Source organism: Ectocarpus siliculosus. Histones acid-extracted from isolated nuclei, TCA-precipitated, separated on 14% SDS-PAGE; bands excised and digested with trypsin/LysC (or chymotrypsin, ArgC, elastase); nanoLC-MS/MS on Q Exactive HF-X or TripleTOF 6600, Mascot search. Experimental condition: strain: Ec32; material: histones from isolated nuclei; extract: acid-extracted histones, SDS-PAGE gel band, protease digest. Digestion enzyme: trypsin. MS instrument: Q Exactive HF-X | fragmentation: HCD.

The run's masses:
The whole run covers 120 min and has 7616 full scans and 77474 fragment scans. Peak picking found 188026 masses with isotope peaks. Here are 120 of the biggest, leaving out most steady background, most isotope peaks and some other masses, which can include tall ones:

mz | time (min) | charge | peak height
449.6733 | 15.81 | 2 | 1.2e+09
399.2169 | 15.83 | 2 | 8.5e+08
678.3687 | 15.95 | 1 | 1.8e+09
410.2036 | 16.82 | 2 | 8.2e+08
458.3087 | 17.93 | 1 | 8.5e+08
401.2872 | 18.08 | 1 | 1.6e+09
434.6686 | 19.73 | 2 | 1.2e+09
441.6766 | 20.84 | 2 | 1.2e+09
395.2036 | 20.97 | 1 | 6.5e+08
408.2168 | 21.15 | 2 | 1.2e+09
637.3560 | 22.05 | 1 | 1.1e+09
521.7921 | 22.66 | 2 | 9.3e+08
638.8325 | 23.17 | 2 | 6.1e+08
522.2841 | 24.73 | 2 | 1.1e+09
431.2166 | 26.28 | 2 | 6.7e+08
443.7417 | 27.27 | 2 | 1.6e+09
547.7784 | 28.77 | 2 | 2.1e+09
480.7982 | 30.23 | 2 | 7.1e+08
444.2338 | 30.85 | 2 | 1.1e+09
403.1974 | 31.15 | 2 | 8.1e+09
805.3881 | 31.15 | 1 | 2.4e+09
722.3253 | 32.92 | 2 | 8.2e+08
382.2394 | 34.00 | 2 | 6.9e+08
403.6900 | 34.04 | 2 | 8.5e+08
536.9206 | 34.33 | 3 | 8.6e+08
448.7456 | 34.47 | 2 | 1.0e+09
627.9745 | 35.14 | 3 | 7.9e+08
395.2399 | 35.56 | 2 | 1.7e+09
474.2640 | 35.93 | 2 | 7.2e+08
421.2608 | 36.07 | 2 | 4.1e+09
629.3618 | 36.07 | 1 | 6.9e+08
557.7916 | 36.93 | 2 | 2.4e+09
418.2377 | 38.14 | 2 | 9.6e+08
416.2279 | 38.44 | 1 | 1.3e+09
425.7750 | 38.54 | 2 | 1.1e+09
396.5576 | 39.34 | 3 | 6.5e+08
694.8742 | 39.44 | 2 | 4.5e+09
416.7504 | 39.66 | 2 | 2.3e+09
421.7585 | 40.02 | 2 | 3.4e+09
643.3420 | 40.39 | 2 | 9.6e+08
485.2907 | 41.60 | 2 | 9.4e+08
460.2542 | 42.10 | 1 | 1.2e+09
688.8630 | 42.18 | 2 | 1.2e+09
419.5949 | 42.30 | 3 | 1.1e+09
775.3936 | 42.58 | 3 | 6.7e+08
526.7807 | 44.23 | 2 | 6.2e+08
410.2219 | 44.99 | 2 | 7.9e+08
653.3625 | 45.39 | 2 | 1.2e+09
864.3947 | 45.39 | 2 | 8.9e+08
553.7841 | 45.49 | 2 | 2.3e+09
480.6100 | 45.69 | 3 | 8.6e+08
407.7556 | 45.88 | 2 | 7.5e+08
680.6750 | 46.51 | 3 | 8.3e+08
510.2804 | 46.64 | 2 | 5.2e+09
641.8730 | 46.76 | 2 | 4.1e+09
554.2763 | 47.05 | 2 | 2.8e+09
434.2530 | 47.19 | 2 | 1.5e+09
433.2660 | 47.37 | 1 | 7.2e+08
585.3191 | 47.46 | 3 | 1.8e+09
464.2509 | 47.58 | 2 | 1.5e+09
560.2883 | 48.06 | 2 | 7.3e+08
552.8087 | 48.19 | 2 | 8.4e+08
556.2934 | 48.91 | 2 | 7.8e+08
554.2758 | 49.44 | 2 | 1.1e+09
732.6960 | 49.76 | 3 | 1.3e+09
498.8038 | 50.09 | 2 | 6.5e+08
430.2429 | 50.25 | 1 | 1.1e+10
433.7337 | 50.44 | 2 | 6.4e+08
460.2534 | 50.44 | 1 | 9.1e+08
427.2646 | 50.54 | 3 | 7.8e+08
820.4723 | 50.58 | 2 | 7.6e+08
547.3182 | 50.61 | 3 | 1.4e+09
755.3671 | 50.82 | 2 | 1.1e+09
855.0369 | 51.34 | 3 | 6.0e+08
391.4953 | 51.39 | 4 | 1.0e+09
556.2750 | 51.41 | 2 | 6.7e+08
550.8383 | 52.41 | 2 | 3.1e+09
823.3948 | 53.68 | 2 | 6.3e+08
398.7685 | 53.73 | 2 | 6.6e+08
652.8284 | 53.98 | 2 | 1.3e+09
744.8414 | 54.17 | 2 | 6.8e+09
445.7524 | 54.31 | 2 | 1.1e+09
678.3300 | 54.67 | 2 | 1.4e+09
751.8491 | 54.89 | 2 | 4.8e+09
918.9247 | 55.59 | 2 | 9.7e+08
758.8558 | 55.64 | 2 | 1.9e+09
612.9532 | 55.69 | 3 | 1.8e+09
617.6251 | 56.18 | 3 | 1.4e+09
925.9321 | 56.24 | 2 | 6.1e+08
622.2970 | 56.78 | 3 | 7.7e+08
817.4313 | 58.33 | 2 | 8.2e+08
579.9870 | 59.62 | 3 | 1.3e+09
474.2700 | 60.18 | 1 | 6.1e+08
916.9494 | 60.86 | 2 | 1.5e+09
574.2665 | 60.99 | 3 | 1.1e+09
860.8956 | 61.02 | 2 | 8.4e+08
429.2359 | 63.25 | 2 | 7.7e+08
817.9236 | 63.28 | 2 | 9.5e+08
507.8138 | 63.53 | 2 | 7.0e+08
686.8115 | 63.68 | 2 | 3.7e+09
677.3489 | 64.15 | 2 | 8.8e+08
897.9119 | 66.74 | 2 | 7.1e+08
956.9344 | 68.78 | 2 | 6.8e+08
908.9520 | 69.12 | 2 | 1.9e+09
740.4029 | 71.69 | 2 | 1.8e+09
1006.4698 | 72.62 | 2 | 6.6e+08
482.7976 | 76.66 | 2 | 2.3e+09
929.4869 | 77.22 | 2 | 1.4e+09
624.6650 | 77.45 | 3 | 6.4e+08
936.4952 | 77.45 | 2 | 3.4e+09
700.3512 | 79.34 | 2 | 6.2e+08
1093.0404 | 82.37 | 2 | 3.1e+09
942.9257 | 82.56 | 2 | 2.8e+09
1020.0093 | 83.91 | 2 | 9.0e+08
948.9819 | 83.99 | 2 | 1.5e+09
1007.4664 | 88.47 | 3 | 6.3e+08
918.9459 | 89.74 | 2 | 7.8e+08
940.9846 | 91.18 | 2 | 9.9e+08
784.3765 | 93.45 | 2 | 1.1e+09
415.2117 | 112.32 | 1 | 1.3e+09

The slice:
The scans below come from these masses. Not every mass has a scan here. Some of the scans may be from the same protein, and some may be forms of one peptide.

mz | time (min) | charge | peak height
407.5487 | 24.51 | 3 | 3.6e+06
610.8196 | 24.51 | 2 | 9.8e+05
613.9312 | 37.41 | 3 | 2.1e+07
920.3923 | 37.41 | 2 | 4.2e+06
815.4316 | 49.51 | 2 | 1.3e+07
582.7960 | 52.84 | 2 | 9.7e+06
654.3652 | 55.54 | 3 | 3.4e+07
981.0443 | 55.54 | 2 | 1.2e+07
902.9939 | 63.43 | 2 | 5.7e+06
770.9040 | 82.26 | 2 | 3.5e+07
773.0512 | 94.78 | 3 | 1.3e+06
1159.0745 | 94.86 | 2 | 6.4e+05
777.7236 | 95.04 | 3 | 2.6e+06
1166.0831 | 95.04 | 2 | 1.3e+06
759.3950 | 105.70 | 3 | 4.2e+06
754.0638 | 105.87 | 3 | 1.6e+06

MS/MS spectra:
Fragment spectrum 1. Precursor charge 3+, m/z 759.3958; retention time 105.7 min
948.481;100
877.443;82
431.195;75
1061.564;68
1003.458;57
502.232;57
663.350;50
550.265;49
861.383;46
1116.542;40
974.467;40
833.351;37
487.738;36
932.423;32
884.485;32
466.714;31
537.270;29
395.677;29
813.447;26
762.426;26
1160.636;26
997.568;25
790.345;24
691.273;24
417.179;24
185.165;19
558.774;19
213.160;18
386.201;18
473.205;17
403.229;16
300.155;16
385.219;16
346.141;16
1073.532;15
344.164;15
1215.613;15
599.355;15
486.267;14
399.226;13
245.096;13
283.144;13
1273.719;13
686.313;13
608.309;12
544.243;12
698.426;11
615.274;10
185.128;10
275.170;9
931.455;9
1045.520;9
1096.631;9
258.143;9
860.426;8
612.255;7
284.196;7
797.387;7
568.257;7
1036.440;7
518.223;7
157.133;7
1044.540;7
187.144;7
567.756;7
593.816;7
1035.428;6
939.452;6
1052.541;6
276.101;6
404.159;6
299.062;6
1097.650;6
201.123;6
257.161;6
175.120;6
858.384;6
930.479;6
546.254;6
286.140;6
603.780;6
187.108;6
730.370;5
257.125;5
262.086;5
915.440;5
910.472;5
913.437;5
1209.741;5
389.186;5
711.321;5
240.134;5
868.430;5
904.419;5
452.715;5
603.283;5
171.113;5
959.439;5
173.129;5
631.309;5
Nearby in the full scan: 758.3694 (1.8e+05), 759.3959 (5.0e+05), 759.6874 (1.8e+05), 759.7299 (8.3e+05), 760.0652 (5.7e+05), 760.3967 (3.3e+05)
Potential peptides:
* AAPM(diox)VEAMVALVLADVLM(ox)QQK (prob. 0.45)
* AAPMVEAM(diox)VALVLADVLM(ox)QQK (prob. 0.40)
Positional isomers that this scan does not fully resolve.
Protein: chorismate synthase (Esi_0031_0082, D8LKW5)
Identified fragments, assuming the first: 157.133 -> int(AL-CO), 171.113 -> int(VA), 185.128 -> int(AL), 185.165 -> int(LV-CO), 213.160 -> int(LV), 240.134 -> b3, 257.125 -> int(QQ), 257.161 -> y2-H2O, 258.143 -> y2-NH3, 275.170 -> y2, 276.101 -> int(M(ox)Q), 284.196 -> int(VAL), 286.140 -> int(ADV), 300.155 -> int(VEA), 385.219 -> y3-H2O, 386.201 -> y3-NH3, 389.186 -> int(LM(ox)Q), 399.226 -> int(VLAD), 403.229 -> y3, 404.159 -> int(M(ox)QQ), 431.195 -> int(APM(diox)V), 486.267 -> y4-CH4SO, 502.232 -> b5, 550.265 -> y4, 599.355 -> y5-CH4SO, 663.350 -> y5, 813.447 -> y7-CH4SO, 833.351 -> b8, 877.443 -> y7, 884.485 -> y8-CH4SO, 930.479 -> y8-H2O, 931.455 -> y8-NH3, 932.423 -> b9, 948.481 -> y8, 997.568 -> y9-CH4SO, 1003.458 -> b10, 1044.540 -> y9-NH3, 1061.564 -> y9, 1096.631 -> y10-CH4SO, 1116.542 -> b11, 1160.636 -> y10, 1215.613 -> b12, 1273.719 -> y11

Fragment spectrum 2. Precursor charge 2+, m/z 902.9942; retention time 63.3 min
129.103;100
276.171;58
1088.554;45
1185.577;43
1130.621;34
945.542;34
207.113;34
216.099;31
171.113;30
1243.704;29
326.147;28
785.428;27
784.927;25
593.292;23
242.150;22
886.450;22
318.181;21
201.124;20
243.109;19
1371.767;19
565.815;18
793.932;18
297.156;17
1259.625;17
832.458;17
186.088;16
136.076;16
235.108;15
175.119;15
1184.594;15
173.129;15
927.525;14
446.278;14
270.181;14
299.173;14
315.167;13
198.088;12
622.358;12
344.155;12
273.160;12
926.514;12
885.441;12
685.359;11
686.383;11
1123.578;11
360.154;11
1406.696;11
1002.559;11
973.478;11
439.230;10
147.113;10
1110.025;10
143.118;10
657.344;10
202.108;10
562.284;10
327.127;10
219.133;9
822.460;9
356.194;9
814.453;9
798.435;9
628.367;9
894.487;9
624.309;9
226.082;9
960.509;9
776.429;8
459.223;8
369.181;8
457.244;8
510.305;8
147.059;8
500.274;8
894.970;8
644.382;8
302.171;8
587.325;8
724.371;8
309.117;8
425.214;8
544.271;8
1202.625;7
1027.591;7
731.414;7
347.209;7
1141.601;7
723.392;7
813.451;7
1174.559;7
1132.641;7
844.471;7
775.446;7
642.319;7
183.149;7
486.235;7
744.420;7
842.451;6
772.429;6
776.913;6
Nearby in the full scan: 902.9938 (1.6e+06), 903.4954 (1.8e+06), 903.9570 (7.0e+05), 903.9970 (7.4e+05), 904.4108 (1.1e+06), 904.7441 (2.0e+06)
Potential peptides:
* VAFKPTSTIGQLQNTVT (prob. 0.99)
Protein: chorismate synthase (Esi_0031_0082, D8LKW5)
Identified fragments: 143.118 -> a2, 171.113 -> b2, 201.124 -> y2-H2O, 219.133 -> y2, 297.156 -> int(NTV-H2O), 299.173 -> int(IGQ), 302.171 -> y3-H2O, 315.167 -> int(NTV), 318.181 -> b3, 326.147 -> int(QNT-H2O), 344.155 -> int(QNT), 347.209 -> int(AFK), 356.194 -> int(LQN), 446.278 -> b4, 457.244 -> int(LQNT), 500.274 -> int(PTSTI), 544.271 -> y5-H2O, 562.284 -> y5, 565.815 -> b11^2, 622.358 -> b12^2, 644.382 -> b6, 686.383 -> b13^2, 731.414 -> b7, 784.927 -> b15-H2O^2, 785.428 -> b15-H2O^2 isotope, 793.932 -> b15^2, 814.453 -> b8-H2O, 832.458 -> b8, 894.487 -> p-NH3^2, 927.525 -> b9-H2O, 945.542 -> b9, 1002.559 -> b10, 1130.621 -> b11, 1243.704 -> b12, 1371.767 -> b13

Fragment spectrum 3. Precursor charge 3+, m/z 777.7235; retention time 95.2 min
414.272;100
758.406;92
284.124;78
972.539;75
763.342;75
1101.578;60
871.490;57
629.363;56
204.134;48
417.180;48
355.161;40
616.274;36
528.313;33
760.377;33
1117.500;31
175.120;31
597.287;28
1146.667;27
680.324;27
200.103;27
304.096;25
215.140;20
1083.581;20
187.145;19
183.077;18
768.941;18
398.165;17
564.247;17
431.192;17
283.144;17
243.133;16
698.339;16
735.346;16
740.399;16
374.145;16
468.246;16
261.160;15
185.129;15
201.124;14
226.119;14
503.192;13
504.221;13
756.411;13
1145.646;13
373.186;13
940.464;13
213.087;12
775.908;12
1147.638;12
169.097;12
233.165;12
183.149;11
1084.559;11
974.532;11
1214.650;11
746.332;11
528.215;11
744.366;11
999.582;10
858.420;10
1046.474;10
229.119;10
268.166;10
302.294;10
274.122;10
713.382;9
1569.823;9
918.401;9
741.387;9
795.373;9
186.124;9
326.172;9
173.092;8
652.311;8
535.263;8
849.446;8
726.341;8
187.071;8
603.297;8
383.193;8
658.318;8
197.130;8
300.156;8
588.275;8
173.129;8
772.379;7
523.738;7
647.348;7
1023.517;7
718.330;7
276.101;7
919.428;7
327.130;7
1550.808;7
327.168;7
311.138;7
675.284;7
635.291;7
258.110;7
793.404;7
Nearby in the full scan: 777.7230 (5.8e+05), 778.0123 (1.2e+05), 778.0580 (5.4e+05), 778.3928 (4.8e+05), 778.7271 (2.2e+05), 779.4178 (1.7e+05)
Potential peptides:
* AQC(pam)ELFPADALETLETNPLGK (prob. 0.90)
Protein: chorismate synthase (Esi_0031_0082, D8LKW5)
Identified fragments: 169.097 -> int(PA), 183.077 -> b2-NH3, 185.129 -> int(AL), 186.124 -> y2-H2O, 187.071 -> int(AD), 187.145 -> int(TL-CO), 197.130 -> int(TL-H2O), 200.103 -> b2, 204.134 -> y2, 215.140 -> int(TL), 233.165 -> int(LF-CO), 243.133 -> int(EL), 258.110 -> int(ADA), 261.160 -> int(LF), 268.166 -> int(PLG), 276.101 -> int(C(pam)E-CO), 284.124 -> int(PAD), 300.156 -> int(DAL), 304.096 -> int(C(pam)E), 355.161 -> int(PADA), 374.145 -> b3, 414.272 -> y4, 417.180 -> int(C(pam)EL), 431.192 -> int(FPAD), 468.246 -> int(PADAL), 503.192 -> b4, 528.313 -> y5, 564.247 -> int(C(pam)ELF), 597.287 -> int(PADALE), 616.274 -> b5, 629.363 -> y6, 735.346 -> a6, 740.399 -> y7-H2O, 741.387 -> y7-NH3, 758.406 -> y7, 763.342 -> b6, 775.908 -> y15-H2O^2, 849.446 -> y16-H2O^2, 871.490 -> y8, 972.539 -> y9, 1046.474 -> b9, 1083.581 -> y10-H2O, 1084.559 -> y10-NH3, 1101.578 -> y10, 1117.500 -> b10, 1214.650 -> y11, 1550.808 -> y15-H2O

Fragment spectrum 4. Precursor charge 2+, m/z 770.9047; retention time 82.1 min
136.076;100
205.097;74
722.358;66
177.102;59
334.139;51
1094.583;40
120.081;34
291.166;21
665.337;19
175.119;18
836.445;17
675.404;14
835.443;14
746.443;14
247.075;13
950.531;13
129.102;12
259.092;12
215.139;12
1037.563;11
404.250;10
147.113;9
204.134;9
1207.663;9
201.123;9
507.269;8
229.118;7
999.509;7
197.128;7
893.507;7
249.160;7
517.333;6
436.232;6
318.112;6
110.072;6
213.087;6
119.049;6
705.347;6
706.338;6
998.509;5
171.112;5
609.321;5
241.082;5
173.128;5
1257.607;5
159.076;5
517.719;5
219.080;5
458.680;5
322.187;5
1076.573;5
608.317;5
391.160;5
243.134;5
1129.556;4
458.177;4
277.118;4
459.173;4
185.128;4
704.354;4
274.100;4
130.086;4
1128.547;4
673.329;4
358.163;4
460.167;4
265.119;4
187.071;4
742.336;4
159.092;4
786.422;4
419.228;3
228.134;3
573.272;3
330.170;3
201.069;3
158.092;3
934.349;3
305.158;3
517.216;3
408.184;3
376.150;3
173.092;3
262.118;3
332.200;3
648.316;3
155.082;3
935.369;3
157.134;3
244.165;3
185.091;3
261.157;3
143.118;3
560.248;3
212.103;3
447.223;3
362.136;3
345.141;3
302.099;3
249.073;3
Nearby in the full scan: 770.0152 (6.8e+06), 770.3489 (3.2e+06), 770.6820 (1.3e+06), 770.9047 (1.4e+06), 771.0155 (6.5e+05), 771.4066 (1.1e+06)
Potential peptides:
* GFEIGSGFAGTLLSGK (prob. 0.99)
Protein: chorismate synthase (Esi_0031_0082, D8LKW5)
Identified fragments: 120.081 -> imm F, 129.102 -> y1-H2O, 130.086 -> y1-NH3, 143.118 -> int(IG-CO), 147.113 -> y1, 159.076 -> int(GT), 171.112 -> int(IG), 173.128 -> int(LS-CO), 177.102 -> a2, 197.128 -> int(TL-H2O), 201.123 -> int(LS), 204.134 -> y2, 205.097 -> b2, 215.139 -> int(TL), 243.134 -> int(EI), 277.118 -> int(FE), 291.166 -> y3, 334.139 -> b3, 404.250 -> y4, 419.228 -> a4, 447.223 -> b4, 517.333 -> y5, 573.272 -> b6-H2O, 675.404 -> y7, 746.443 -> y8, 893.507 -> y9, 950.531 -> y10, 1037.563 -> y11, 1076.573 -> y12-H2O, 1094.583 -> y12, 1207.663 -> y13
Looks chimeric with: MDASDASATTVEEYLGGTANFR [z=3] - 175.119 -> y1, 247.075 -> b2, 318.112 -> b3, 322.187 -> y2, 436.232 -> y3, 507.269 -> y4, 608.317 -> y5, 665.337 -> y6, 722.358 -> y7, 835.443 -> y8, 998.509 -> y9

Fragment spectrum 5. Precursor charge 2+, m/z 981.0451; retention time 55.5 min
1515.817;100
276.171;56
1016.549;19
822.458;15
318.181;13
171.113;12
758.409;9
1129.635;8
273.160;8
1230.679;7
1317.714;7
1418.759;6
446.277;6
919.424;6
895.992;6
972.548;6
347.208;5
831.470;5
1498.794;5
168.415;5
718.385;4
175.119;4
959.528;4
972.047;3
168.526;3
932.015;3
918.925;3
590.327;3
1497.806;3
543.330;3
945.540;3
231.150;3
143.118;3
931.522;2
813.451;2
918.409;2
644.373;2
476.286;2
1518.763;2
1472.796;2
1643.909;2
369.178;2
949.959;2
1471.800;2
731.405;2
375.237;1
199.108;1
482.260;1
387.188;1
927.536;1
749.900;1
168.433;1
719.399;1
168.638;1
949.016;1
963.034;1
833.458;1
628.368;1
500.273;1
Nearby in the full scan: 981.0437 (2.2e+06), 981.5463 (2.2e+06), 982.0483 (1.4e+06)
Against scan 2, this peptide measures about 156.10 Da heavier. Shared peaks include that scan's b2, b3, b4, b6, b7 and b9. Shifted by that mass: that scan's y2 to 375.237 (y3 here), y5 to 718.385 (y6 here).
Potential peptides:
* VAFKPTSTIGQLQNTVTR (prob. 0.99)
Protein: chorismate synthase (Esi_0031_0082, D8LKW5)
Identified fragments: 143.118 -> a2, 171.113 -> b2, 175.119 -> y1, 199.108 -> int(PT), 276.171 -> y2, 318.181 -> b3, 347.208 -> int(AFK), 375.237 -> y3, 387.188 -> int(PTST), 446.277 -> b4, 476.286 -> y4, 500.273 -> int(PTSTI), 543.330 -> b5, 590.327 -> y5, 644.373 -> b6, 718.385 -> y6, 731.405 -> b7, 749.900 -> y14-NH3^2, 758.409 -> y14^2, 813.451 -> y7-H2O, 822.458 -> y15^2, 831.470 -> y7, 895.992 -> y16^2, 927.536 -> b9-H2O, 945.540 -> b9, 959.528 -> y8, 972.047 -> p-H2O^2, 972.548 -> p-H2O^2 isotope, 1016.549 -> y9, 1129.635 -> y10, 1230.679 -> y11, 1317.714 -> y12, 1418.759 -> y13, 1497.806 -> y14-H2O, 1498.794 -> y14-NH3, 1515.817 -> y14, 1643.909 -> y15

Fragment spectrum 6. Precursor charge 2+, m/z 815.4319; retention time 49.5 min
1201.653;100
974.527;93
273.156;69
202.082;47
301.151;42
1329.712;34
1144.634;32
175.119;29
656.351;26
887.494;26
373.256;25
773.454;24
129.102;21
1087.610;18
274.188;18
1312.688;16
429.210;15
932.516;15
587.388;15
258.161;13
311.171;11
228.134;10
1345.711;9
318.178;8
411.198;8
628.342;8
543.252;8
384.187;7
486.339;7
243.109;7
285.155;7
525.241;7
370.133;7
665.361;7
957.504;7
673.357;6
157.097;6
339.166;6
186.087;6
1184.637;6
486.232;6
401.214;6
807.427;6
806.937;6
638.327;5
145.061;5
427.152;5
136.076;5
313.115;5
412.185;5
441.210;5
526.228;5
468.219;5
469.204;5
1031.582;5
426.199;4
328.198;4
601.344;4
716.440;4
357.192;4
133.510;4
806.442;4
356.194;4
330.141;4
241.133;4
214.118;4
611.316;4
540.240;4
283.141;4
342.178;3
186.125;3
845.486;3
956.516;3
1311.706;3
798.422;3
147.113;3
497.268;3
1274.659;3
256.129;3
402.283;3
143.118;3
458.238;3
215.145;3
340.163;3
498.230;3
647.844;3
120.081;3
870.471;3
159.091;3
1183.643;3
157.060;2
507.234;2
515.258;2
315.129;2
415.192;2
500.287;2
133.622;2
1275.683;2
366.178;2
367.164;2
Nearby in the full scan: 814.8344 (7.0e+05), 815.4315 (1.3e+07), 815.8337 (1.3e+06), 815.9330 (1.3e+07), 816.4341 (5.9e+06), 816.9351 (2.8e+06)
Potential peptides:
* SGGVQGGISNGETIVVR (prob. 0.99)
Protein: chorismate synthase (Esi_0031_0082, D8LKW5)
Identified fragments: 129.102 -> int(GV-CO), 145.061 -> b2, 157.097 -> int(GV), 175.119 -> y1, 186.087 -> int(QG), 202.082 -> b3, 214.118 -> int(GGV), 228.134 -> int(VQ), 243.109 -> int(QGG), 273.156 -> a4, 274.188 -> y2, 283.141 -> b4-H2O, 285.155 -> int(GVQ), 301.151 -> b4, 342.178 -> int(GGVQ), 356.194 -> int(QGGI), 373.256 -> y3, 401.214 -> a5, 411.198 -> b5-H2O, 412.185 -> b5-NH3, 429.210 -> b5, 458.238 -> a6, 468.219 -> b6-H2O, 469.204 -> b6-NH3, 486.232 -> b6, 486.339 -> y4, 515.258 -> a7, 525.241 -> b7-H2O, 526.228 -> b7-NH3, 543.252 -> b7, 587.388 -> y5, 638.327 -> b8-H2O, 656.351 -> y13-H2O^2, 665.361 -> y13^2, 773.454 -> y7, 870.471 -> y8-NH3, 887.494 -> y8, 956.516 -> y9-H2O, 957.504 -> y9-NH3, 974.527 -> y9, 1087.610 -> y10, 1144.634 -> y11, 1183.643 -> y12-H2O, 1184.637 -> y12-NH3, 1201.653 -> y12, 1311.706 -> y13-H2O, 1312.688 -> y13-NH3, 1329.712 -> y13

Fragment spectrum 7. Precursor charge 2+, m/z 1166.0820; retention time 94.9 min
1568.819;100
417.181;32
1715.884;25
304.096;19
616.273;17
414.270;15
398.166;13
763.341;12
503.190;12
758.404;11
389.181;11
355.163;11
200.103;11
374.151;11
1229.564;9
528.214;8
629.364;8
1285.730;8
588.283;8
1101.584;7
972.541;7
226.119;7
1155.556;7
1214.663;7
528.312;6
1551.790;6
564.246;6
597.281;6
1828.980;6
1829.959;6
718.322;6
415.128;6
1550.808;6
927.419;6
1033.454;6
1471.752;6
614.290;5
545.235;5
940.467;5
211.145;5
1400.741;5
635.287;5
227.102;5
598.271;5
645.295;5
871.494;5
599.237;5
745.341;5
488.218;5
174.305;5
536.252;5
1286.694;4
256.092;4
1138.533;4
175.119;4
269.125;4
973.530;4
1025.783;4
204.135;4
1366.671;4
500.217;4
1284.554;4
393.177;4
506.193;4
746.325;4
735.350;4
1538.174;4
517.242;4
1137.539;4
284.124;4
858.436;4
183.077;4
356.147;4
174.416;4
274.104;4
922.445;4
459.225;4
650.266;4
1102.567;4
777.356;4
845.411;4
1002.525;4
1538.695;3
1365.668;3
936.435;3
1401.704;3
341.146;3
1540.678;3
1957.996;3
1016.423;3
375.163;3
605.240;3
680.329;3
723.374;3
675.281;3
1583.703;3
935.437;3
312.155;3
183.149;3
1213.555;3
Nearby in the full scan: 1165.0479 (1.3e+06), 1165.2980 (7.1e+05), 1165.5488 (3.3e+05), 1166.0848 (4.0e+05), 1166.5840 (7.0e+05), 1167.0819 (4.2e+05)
Same neutral mass as scan 3, at another charge and at about the same time. Recurring here: that scan's y4, y5, y6, y7, y8, y9, y10 and y11.
Potential peptides:
* AQC(pam)ELFPADALETLETNPLGK (prob. 0.90)
Protein: chorismate synthase (Esi_0031_0082, D8LKW5)
Identified fragments: 183.077 -> b2-NH3, 183.149 -> int(PL-CO), 200.103 -> b2, 204.135 -> y2, 211.145 -> int(PL), 284.124 -> int(PAD), 304.096 -> int(C(pam)E), 355.163 -> int(PADA), 374.151 -> b3, 414.270 -> y4, 417.181 -> int(C(pam)EL), 503.190 -> b4, 528.312 -> y5, 545.235 -> int(QC(pam)EL), 564.246 -> int(C(pam)ELF), 588.283 -> a5, 598.271 -> b5-H2O, 616.273 -> b5, 629.364 -> y6, 735.350 -> a6, 745.341 -> b6-H2O, 746.325 -> b6-NH3, 758.404 -> y7, 763.341 -> b6, 858.436 -> y16^2, 871.494 -> y8, 972.541 -> y9, 1101.584 -> y10, 1213.555 -> b11-NH3, 1214.663 -> y11, 1400.741 -> y13, 1471.752 -> y14, 1550.808 -> y15-H2O, 1551.790 -> y15-NH3, 1568.819 -> y15, 1715.884 -> y16, 1828.980 -> y17, 1957.996 -> y18

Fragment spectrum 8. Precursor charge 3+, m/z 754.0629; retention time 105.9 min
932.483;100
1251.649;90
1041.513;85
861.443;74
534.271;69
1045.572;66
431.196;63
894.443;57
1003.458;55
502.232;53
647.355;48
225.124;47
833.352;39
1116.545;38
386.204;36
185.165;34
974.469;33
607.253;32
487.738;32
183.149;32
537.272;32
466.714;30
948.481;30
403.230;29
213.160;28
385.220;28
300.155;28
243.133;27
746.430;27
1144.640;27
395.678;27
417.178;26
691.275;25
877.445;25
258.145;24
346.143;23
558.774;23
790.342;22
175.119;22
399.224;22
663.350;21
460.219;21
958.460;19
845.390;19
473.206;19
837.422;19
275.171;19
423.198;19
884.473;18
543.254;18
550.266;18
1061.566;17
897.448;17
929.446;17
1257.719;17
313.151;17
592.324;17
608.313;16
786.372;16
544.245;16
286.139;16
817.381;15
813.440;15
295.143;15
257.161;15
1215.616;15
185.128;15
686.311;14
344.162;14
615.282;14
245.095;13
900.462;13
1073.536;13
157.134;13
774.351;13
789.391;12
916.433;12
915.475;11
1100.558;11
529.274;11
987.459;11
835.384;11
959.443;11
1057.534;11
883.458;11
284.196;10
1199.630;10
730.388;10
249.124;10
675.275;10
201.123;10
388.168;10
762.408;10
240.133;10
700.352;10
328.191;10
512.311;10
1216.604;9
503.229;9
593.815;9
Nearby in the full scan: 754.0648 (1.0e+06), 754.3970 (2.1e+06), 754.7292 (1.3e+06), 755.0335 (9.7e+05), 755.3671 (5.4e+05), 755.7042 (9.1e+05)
Potential peptides:
* AAPM(ox)VEAM(ox)VALVLADVLMQQK (prob. 0.99)
Protein: chorismate synthase (Esi_0031_0082, D8LKW5)
Identified fragments: 240.133 -> b3, 257.161 -> y2-H2O, 258.145 -> y2-NH3, 275.171 -> y2, 284.196 -> int(VAL), 286.139 -> int(ADV), 300.155 -> int(VEA), 344.162 -> int(PM(ox)V), 385.220 -> y3-H2O, 386.204 -> y3-NH3, 388.168 -> int(MQQ), 399.224 -> int(VLAD), 403.230 -> y3, 473.206 -> int(PM(ox)VE), 534.271 -> y4, 544.245 -> int(PM(ox)VEA), 615.282 -> b6, 647.355 -> y5, 686.311 -> b7, 691.275 -> int(PM(ox)VEAM(ox)), 730.388 -> y20^3, 746.430 -> y6, 833.352 -> b8, 861.443 -> y7, 932.483 -> y8, 1003.458 -> b10, 1045.572 -> y9, 1116.545 -> b11, 1144.640 -> y10, 1215.616 -> b12, 1257.719 -> y11

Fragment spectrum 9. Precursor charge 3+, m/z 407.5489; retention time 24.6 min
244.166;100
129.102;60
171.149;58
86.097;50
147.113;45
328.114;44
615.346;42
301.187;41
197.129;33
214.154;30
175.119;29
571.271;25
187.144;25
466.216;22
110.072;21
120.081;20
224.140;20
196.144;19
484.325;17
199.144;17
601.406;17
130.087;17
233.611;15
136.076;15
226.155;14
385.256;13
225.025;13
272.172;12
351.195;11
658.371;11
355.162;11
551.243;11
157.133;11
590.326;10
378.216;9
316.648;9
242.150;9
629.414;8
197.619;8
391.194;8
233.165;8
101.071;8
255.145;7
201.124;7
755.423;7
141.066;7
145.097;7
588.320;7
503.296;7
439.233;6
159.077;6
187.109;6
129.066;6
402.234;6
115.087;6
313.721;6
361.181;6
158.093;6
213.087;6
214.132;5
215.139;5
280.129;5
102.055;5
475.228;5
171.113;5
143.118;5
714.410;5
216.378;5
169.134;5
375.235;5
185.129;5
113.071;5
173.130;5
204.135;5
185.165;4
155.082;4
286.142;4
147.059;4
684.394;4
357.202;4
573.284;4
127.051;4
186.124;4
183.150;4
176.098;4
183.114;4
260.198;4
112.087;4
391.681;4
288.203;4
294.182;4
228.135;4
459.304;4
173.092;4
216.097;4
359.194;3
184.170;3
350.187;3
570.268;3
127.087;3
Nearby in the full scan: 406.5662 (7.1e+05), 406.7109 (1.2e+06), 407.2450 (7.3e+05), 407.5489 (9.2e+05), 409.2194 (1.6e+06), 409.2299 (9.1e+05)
Potential peptides:
* GRHDPC(pam)VLPR (prob. 0.90)
Protein: chorismate synthase (Esi_0031_0082, D8LKW5)
Identified fragments: 86.097 -> imm L/I, 110.072 -> imm H, 112.087 -> imm R-NH3, 158.093 -> y1-NH3, 175.119 -> y1, 176.098 -> b3^2, 214.132 -> b2, 233.611 -> b4^2, 255.145 -> y2-NH3, 272.172 -> y2, 378.216 -> y6^2, 385.256 -> y3, 466.216 -> b4, 484.325 -> y4, 658.371 -> y5, 755.423 -> y6

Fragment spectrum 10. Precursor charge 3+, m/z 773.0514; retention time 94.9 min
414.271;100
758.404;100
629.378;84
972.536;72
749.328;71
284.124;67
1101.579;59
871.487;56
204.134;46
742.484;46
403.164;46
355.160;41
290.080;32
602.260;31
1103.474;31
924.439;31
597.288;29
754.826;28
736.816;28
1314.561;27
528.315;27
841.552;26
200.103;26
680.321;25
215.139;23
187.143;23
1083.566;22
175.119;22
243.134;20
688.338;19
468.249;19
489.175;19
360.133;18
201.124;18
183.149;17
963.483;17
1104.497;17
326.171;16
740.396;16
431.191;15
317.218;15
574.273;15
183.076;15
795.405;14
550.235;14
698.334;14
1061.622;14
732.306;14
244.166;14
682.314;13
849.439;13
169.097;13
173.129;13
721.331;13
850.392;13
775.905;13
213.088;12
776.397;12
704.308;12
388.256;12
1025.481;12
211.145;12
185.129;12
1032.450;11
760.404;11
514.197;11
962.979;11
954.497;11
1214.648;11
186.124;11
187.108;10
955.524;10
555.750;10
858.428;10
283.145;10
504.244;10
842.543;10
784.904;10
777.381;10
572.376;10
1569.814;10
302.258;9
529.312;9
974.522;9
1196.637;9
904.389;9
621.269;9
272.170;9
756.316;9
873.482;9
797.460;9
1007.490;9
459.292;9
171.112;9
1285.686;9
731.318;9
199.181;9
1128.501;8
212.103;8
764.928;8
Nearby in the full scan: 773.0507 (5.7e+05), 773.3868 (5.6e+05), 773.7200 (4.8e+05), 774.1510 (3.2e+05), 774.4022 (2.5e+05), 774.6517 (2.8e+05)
Against scan 3, the neutral mass is about 14.02 Da lighter. The peaks in common include scan 3's b2, y2, y4, y5, y7, y8, y9 and y10. Shifted by that mass: scan 3's b3 to 360.133, b4 to 489.175, b5 to 602.260, b6 to 749.328, b9 to 1032.450.
Potential peptides:
* AQC(cam)ELFPADALETLETNPLGK (prob. 0.99)
Protein: chorismate synthase (Esi_0031_0082, D8LKW5)
Identified fragments: 169.097 -> int(PA), 171.112 -> int(LG), 183.076 -> b2-NH3, 183.149 -> int(PL-CO), 185.129 -> int(AL), 186.124 -> y2-H2O, 187.108 -> y2-NH3, 187.143 -> int(TL-CO), 200.103 -> b2, 204.134 -> y2, 211.145 -> int(PL), 212.103 -> int(NP), 215.139 -> int(TL), 243.134 -> int(EL), 284.124 -> int(PAD), 290.080 -> int(C(cam)E), 317.218 -> y3, 355.160 -> int(PADA), 360.133 -> b3, 403.164 -> int(C(cam)EL), 414.271 -> y4, 431.191 -> int(FPAD), 489.175 -> b4, 528.315 -> y5, 550.235 -> int(C(cam)ELF), 597.288 -> int(PADALE), 602.260 -> b5, 721.331 -> a6, 731.318 -> b6-H2O, 732.306 -> b6-NH3, 740.396 -> y7-H2O, 749.328 -> b6, 758.404 -> y7, 775.905 -> y15-H2O^2, 776.397 -> y15-NH3^2, 784.904 -> y15^2, 849.439 -> y16-H2O^2, 871.487 -> y8, 972.536 -> y9, 1032.450 -> b9, 1083.566 -> y10-H2O, 1101.579 -> y10, 1103.474 -> b10

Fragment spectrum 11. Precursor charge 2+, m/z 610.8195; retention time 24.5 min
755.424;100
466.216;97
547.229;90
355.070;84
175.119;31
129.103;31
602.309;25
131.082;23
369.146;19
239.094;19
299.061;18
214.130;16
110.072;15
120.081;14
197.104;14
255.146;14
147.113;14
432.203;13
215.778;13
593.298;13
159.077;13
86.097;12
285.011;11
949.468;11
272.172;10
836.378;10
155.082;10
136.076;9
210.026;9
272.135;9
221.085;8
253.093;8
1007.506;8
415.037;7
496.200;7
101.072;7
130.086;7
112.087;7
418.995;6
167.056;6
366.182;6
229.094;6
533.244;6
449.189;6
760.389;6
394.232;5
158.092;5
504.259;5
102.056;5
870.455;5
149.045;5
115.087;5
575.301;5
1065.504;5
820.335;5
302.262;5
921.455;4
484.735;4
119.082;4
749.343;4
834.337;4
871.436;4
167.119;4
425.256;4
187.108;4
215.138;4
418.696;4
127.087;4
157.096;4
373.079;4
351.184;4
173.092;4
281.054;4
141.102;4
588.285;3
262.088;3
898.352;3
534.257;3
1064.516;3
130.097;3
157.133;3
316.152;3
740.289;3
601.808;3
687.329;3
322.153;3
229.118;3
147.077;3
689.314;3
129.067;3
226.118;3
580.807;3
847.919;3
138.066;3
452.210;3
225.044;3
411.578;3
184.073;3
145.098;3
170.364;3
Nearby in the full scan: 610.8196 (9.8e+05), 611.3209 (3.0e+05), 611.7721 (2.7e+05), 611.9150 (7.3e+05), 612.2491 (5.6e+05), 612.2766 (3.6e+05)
The same neutral mass as scan 9, in a different charge state and at about the same time. Shared peaks include that scan's b2, b4, y1, y2 and y6.
Potential peptides:
* GRHDPC(pam)VLPR (prob. 0.70)
Protein: chorismate synthase (Esi_0031_0082, D8LKW5), if the peptide is right
Identified fragments: 86.097 -> imm L/I, 110.072 -> imm H, 112.087 -> imm R-NH3, 158.092 -> y1-NH3, 175.119 -> y1, 197.104 -> b2-NH3, 214.130 -> b2, 255.146 -> y2-NH3, 272.172 -> y2, 418.696 -> b7^2, 449.189 -> b4-NH3, 466.216 -> b4, 504.259 -> y8^2, 602.309 -> p-NH3^2, 755.424 -> y6, 836.378 -> b7, 870.455 -> y7, 949.468 -> b8, 1007.506 -> y8

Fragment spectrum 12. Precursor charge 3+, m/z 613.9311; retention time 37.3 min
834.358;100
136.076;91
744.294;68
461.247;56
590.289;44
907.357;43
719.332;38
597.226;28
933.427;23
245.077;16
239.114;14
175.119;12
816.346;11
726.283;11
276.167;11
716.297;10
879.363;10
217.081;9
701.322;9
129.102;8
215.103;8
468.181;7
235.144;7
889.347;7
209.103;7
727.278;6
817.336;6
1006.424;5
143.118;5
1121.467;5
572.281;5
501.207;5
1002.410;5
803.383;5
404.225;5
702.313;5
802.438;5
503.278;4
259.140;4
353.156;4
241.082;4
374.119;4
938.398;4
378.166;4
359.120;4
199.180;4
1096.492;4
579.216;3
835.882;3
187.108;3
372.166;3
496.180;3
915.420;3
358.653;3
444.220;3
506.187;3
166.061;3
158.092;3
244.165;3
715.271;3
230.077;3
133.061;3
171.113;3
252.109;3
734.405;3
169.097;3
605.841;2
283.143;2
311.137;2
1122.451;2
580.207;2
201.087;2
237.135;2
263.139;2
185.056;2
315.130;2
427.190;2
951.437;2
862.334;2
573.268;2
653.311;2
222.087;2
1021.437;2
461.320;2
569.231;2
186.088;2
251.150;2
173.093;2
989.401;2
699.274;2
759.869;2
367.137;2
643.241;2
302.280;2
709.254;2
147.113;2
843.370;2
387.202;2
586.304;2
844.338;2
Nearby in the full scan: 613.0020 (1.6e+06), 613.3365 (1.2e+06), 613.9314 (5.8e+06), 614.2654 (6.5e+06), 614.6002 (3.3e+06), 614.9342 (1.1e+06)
Potential peptides:
* THNDEFYVDEEGQTR (prob. 0.99)
Protein: chorismate synthase (Esi_0031_0082, D8LKW5)
Identified fragments: 136.076 -> imm Y, 158.092 -> y1-NH3, 175.119 -> y1, 186.088 -> int(GQ), 187.108 -> int(VD-CO), 215.103 -> int(VD), 217.081 -> int(DE-CO), 230.077 -> int(ND), 235.144 -> int(YV-CO), 239.114 -> b2, 245.077 -> int(DE), 252.109 -> int(HN), 259.140 -> y2-NH3, 263.139 -> int(YV), 276.167 -> y2, 283.143 -> int(FY-CO), 311.137 -> int(FY), 315.130 -> int(EGQ), 353.156 -> b3, 359.120 -> int(NDE), 367.137 -> int(HND), 374.119 -> int(DEE), 378.166 -> int(YVD), 387.202 -> y3-NH3, 404.225 -> y3, 444.220 -> y4-NH3, 461.247 -> y4, 468.181 -> b4, 496.180 -> int(HNDE), 506.187 -> int(NDEF), 569.231 -> a5, 572.281 -> y5-H2O, 573.268 -> y5-NH3, 579.216 -> b5-H2O, 590.289 -> y5, 597.226 -> b5, 701.322 -> y6-H2O, 716.297 -> a6, 719.332 -> y6, 726.283 -> b6-H2O, 744.294 -> b6, 816.346 -> y7-H2O, 817.336 -> y7-NH3, 834.358 -> y7, 879.363 -> a7, 889.347 -> b7-H2O, 907.357 -> b7, 915.420 -> y8-H2O, 933.427 -> y8, 989.401 -> b8-NH3, 1006.424 -> b8, 1096.492 -> y9

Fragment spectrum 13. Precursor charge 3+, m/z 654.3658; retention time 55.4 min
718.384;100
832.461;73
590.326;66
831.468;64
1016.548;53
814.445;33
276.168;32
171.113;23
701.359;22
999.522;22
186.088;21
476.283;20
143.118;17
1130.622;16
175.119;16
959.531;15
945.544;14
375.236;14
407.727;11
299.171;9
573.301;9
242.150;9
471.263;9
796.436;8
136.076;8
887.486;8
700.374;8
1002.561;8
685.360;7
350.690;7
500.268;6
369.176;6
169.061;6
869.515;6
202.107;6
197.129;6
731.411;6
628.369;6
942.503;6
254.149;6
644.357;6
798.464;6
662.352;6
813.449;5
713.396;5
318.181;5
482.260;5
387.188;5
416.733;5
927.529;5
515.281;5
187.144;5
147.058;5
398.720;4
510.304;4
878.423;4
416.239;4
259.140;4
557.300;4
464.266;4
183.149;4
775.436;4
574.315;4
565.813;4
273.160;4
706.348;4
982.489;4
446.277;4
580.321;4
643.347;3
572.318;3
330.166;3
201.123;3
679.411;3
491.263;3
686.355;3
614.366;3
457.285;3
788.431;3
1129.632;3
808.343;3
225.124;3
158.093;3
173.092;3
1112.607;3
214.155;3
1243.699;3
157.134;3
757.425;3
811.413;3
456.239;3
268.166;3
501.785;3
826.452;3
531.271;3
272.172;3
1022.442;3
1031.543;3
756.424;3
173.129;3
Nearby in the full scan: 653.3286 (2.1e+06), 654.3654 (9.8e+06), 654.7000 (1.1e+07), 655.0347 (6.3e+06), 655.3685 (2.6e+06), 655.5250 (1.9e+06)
The same neutral mass as scan 5, in a different charge state and at about the same time. Recurring here: scan 5's y3, y4, y5, y6, y7, y8, y9 and y10.
Potential peptides:
* VAFKPTSTIGQLQNTVTR (prob. 0.99)
Protein: chorismate synthase (Esi_0031_0082, D8LKW5)
Identified fragments: 143.118 -> a2, 158.093 -> y1-NH3, 171.113 -> b2, 173.129 -> int(TV-CO), 175.119 -> y1, 186.088 -> int(GQ), 201.123 -> int(TV), 214.155 -> int(QL-CO), 242.150 -> int(QL), 259.140 -> y2-NH3, 272.172 -> b5^2, 276.168 -> y2, 299.171 -> int(IGQ), 318.181 -> b3, 350.690 -> y6-H2O^2, 375.236 -> y3, 387.188 -> int(PTST), 407.727 -> b8-H2O^2, 416.239 -> y7^2, 416.733 -> b8^2, 446.277 -> b4, 464.266 -> b9-H2O^2, 471.263 -> y8-H2O^2, 476.283 -> y4, 500.268 -> y9-NH3^2, 501.785 -> b10^2, 557.300 -> b11-NH3^2, 565.813 -> b11^2, 572.318 -> y5-H2O, 573.301 -> y5-NH3, 590.326 -> y5, 700.374 -> y6-H2O, 701.359 -> y6-NH3, 713.396 -> b7-H2O, 718.384 -> y6, 731.411 -> b7, 813.449 -> y7-H2O, 814.445 -> b8-H2O, 831.468 -> y7, 832.461 -> b8, 887.486 -> y16-NH3^2, 927.529 -> b9-H2O, 942.503 -> y8-NH3, 945.544 -> b9, 959.531 -> y8, 999.522 -> y9-NH3, 1002.561 -> b10, 1016.548 -> y9, 1112.607 -> b11-H2O, 1129.632 -> y10, 1130.622 -> b11, 1243.699 -> b12

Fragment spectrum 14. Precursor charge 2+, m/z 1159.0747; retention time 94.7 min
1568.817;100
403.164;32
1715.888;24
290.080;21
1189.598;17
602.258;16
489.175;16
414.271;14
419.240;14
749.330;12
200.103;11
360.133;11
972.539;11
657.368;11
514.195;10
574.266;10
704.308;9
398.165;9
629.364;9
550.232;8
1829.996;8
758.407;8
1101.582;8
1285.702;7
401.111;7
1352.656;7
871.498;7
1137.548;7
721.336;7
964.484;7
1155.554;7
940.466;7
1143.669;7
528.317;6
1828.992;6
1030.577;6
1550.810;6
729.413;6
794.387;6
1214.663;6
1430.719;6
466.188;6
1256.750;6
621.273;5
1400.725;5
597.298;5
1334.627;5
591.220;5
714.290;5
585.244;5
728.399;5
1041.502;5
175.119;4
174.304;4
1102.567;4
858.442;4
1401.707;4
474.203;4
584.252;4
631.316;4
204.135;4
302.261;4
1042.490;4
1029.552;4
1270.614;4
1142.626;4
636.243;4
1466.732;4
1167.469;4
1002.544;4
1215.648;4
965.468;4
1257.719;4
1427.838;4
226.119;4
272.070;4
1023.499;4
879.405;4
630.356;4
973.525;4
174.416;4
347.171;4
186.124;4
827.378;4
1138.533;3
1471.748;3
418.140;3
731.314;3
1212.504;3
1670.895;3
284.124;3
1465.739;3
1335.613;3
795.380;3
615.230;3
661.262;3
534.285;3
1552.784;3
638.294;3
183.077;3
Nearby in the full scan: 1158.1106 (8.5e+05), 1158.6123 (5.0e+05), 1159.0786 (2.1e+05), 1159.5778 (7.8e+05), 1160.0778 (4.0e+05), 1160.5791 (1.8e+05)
The same neutral mass as scan 10, in a different charge state and at about the same time. The peaks in common include that scan's b6, y2, y4, y5, y7, y8, y9 and y10.
Potential peptides:
* AQC(cam)ELFPADALETLETNPLGK (prob. 0.99)
Protein: chorismate synthase (Esi_0031_0082, D8LKW5)
Identified fragments: 183.077 -> b2-NH3, 186.124 -> y2-H2O, 200.103 -> b2, 204.135 -> y2, 272.070 -> int(C(cam)E-H2O), 284.124 -> int(PAD), 290.080 -> int(C(cam)E), 360.133 -> b3, 403.164 -> int(C(cam)EL), 414.271 -> y4, 418.140 -> int(QC(cam)E), 489.175 -> b4, 528.317 -> y5, 550.232 -> int(C(cam)ELF), 574.266 -> a5, 584.252 -> b5-H2O, 585.244 -> b5-NH3, 602.258 -> b5, 629.364 -> y6, 721.336 -> a6, 731.314 -> b6-H2O, 749.330 -> b6, 758.407 -> y7, 858.442 -> y16^2, 871.498 -> y8, 972.539 -> y9, 1101.582 -> y10, 1214.663 -> y11, 1285.702 -> y12, 1400.725 -> y13, 1471.748 -> y14, 1550.810 -> y15-H2O, 1568.817 -> y15, 1715.888 -> y16, 1828.992 -> y17, 1829.996 -> y17 isotope

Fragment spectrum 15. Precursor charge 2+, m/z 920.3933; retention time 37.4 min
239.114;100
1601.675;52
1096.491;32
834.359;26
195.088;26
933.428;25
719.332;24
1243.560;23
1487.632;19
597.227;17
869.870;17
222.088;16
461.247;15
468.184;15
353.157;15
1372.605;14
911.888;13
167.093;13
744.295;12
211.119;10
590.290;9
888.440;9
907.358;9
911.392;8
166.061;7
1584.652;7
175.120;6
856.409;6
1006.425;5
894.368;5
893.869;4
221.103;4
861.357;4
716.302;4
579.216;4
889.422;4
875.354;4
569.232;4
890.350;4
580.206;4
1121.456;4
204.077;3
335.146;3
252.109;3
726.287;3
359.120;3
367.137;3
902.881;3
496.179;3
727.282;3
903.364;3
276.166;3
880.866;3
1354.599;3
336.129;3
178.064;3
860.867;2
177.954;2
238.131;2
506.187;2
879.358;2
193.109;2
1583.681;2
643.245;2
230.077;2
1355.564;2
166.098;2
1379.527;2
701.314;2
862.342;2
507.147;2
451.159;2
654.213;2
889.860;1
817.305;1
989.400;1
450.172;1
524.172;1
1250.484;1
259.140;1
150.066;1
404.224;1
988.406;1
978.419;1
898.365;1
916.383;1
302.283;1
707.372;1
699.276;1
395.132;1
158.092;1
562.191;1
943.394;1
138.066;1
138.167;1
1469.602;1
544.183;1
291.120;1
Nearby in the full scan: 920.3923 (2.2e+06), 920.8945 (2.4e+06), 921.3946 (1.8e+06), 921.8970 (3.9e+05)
The same neutral mass as scan 12, in a different charge state and at about the same time. The peaks in common include scan 12's y2, y3, y4, y5, y6, y7, y8 and y9.
Potential peptides:
* THNDEFYVDEEGQTR (prob. 0.99)
Protein: chorismate synthase (Esi_0031_0082, D8LKW5)
Identified fragments: 158.092 -> y1-NH3, 175.120 -> y1, 211.119 -> a2, 221.103 -> b2-H2O, 230.077 -> int(ND), 239.114 -> b2, 252.109 -> int(HN), 259.140 -> y2-NH3, 276.166 -> y2, 335.146 -> b3-H2O, 336.129 -> b3-NH3, 353.157 -> b3, 359.120 -> int(NDE), 367.137 -> int(HND), 404.224 -> y3, 450.172 -> b4-H2O, 451.159 -> b4-NH3, 461.247 -> y4, 468.184 -> b4, 496.179 -> int(HNDE), 506.187 -> int(NDEF), 569.232 -> a5, 579.216 -> b5-H2O, 580.206 -> b5-NH3, 590.290 -> y5, 597.227 -> b5, 716.302 -> a6, 719.332 -> y6, 726.287 -> b6-H2O, 744.295 -> b6, 834.359 -> y7, 860.867 -> y14-H2O^2, 861.357 -> y14-NH3^2, 869.870 -> y14^2, 879.358 -> a7, 907.358 -> b7, 911.392 -> p-H2O^2, 911.888 -> p-NH3^2, 933.428 -> y8, 989.400 -> b8-NH3, 1006.425 -> b8, 1096.491 -> y9, 1121.456 -> b9, 1243.560 -> y10, 1354.599 -> y11-H2O, 1355.564 -> y11-NH3, 1372.605 -> y11, 1487.632 -> y12, 1584.652 -> y13-NH3, 1601.675 -> y13

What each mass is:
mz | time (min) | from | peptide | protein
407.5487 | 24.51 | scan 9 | GRHDPC(pam)VLPR | chorismate synthase (D8LKW5)
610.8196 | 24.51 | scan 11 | GRHDPC(pam)VLPR (uncertain) | chorismate synthase (D8LKW5), if the peptide is right
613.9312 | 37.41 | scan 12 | THNDEFYVDEEGQTR | chorismate synthase (D8LKW5)
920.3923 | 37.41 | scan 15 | THNDEFYVDEEGQTR | chorismate synthase (D8LKW5)
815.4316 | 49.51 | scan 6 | SGGVQGGISNGETIVVR | chorismate synthase (D8LKW5)
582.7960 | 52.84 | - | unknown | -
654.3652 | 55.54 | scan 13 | VAFKPTSTIGQLQNTVTR | chorismate synthase (D8LKW5)
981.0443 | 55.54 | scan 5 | VAFKPTSTIGQLQNTVTR | chorismate synthase (D8LKW5)
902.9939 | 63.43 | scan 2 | VAFKPTSTIGQLQNTVT | chorismate synthase (D8LKW5)
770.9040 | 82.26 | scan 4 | GFEIGSGFAGTLLSGK | chorismate synthase (D8LKW5)
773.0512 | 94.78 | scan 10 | AQC(cam)ELFPADALETLETNPLGK | chorismate synthase (D8LKW5)
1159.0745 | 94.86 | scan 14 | AQC(cam)ELFPADALETLETNPLGK | chorismate synthase (D8LKW5)
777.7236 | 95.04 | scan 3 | AQC(pam)ELFPADALETLETNPLGK | chorismate synthase (D8LKW5)
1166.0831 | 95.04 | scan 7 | AQC(pam)ELFPADALETLETNPLGK | chorismate synthase (D8LKW5)
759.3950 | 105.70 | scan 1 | AAPM(diox)VEAMVALVLADVLM(ox)QQK (site uncertain) | chorismate synthase (D8LKW5)
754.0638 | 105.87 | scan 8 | AAPM(ox)VEAM(ox)VALVLADVLMQQK | chorismate synthase (D8LKW5)

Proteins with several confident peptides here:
- Scans 1, 2, 3, 4, 5, 6, 7, 8, 9, 10, 12, 13, 14 and 15: 8 peptides of chorismate synthase (Esi_0031_0082, D8LKW5). These scans cover residues 290-320, 326-360 and 371-422 of its 437 residues. Scan 11 may belong here too.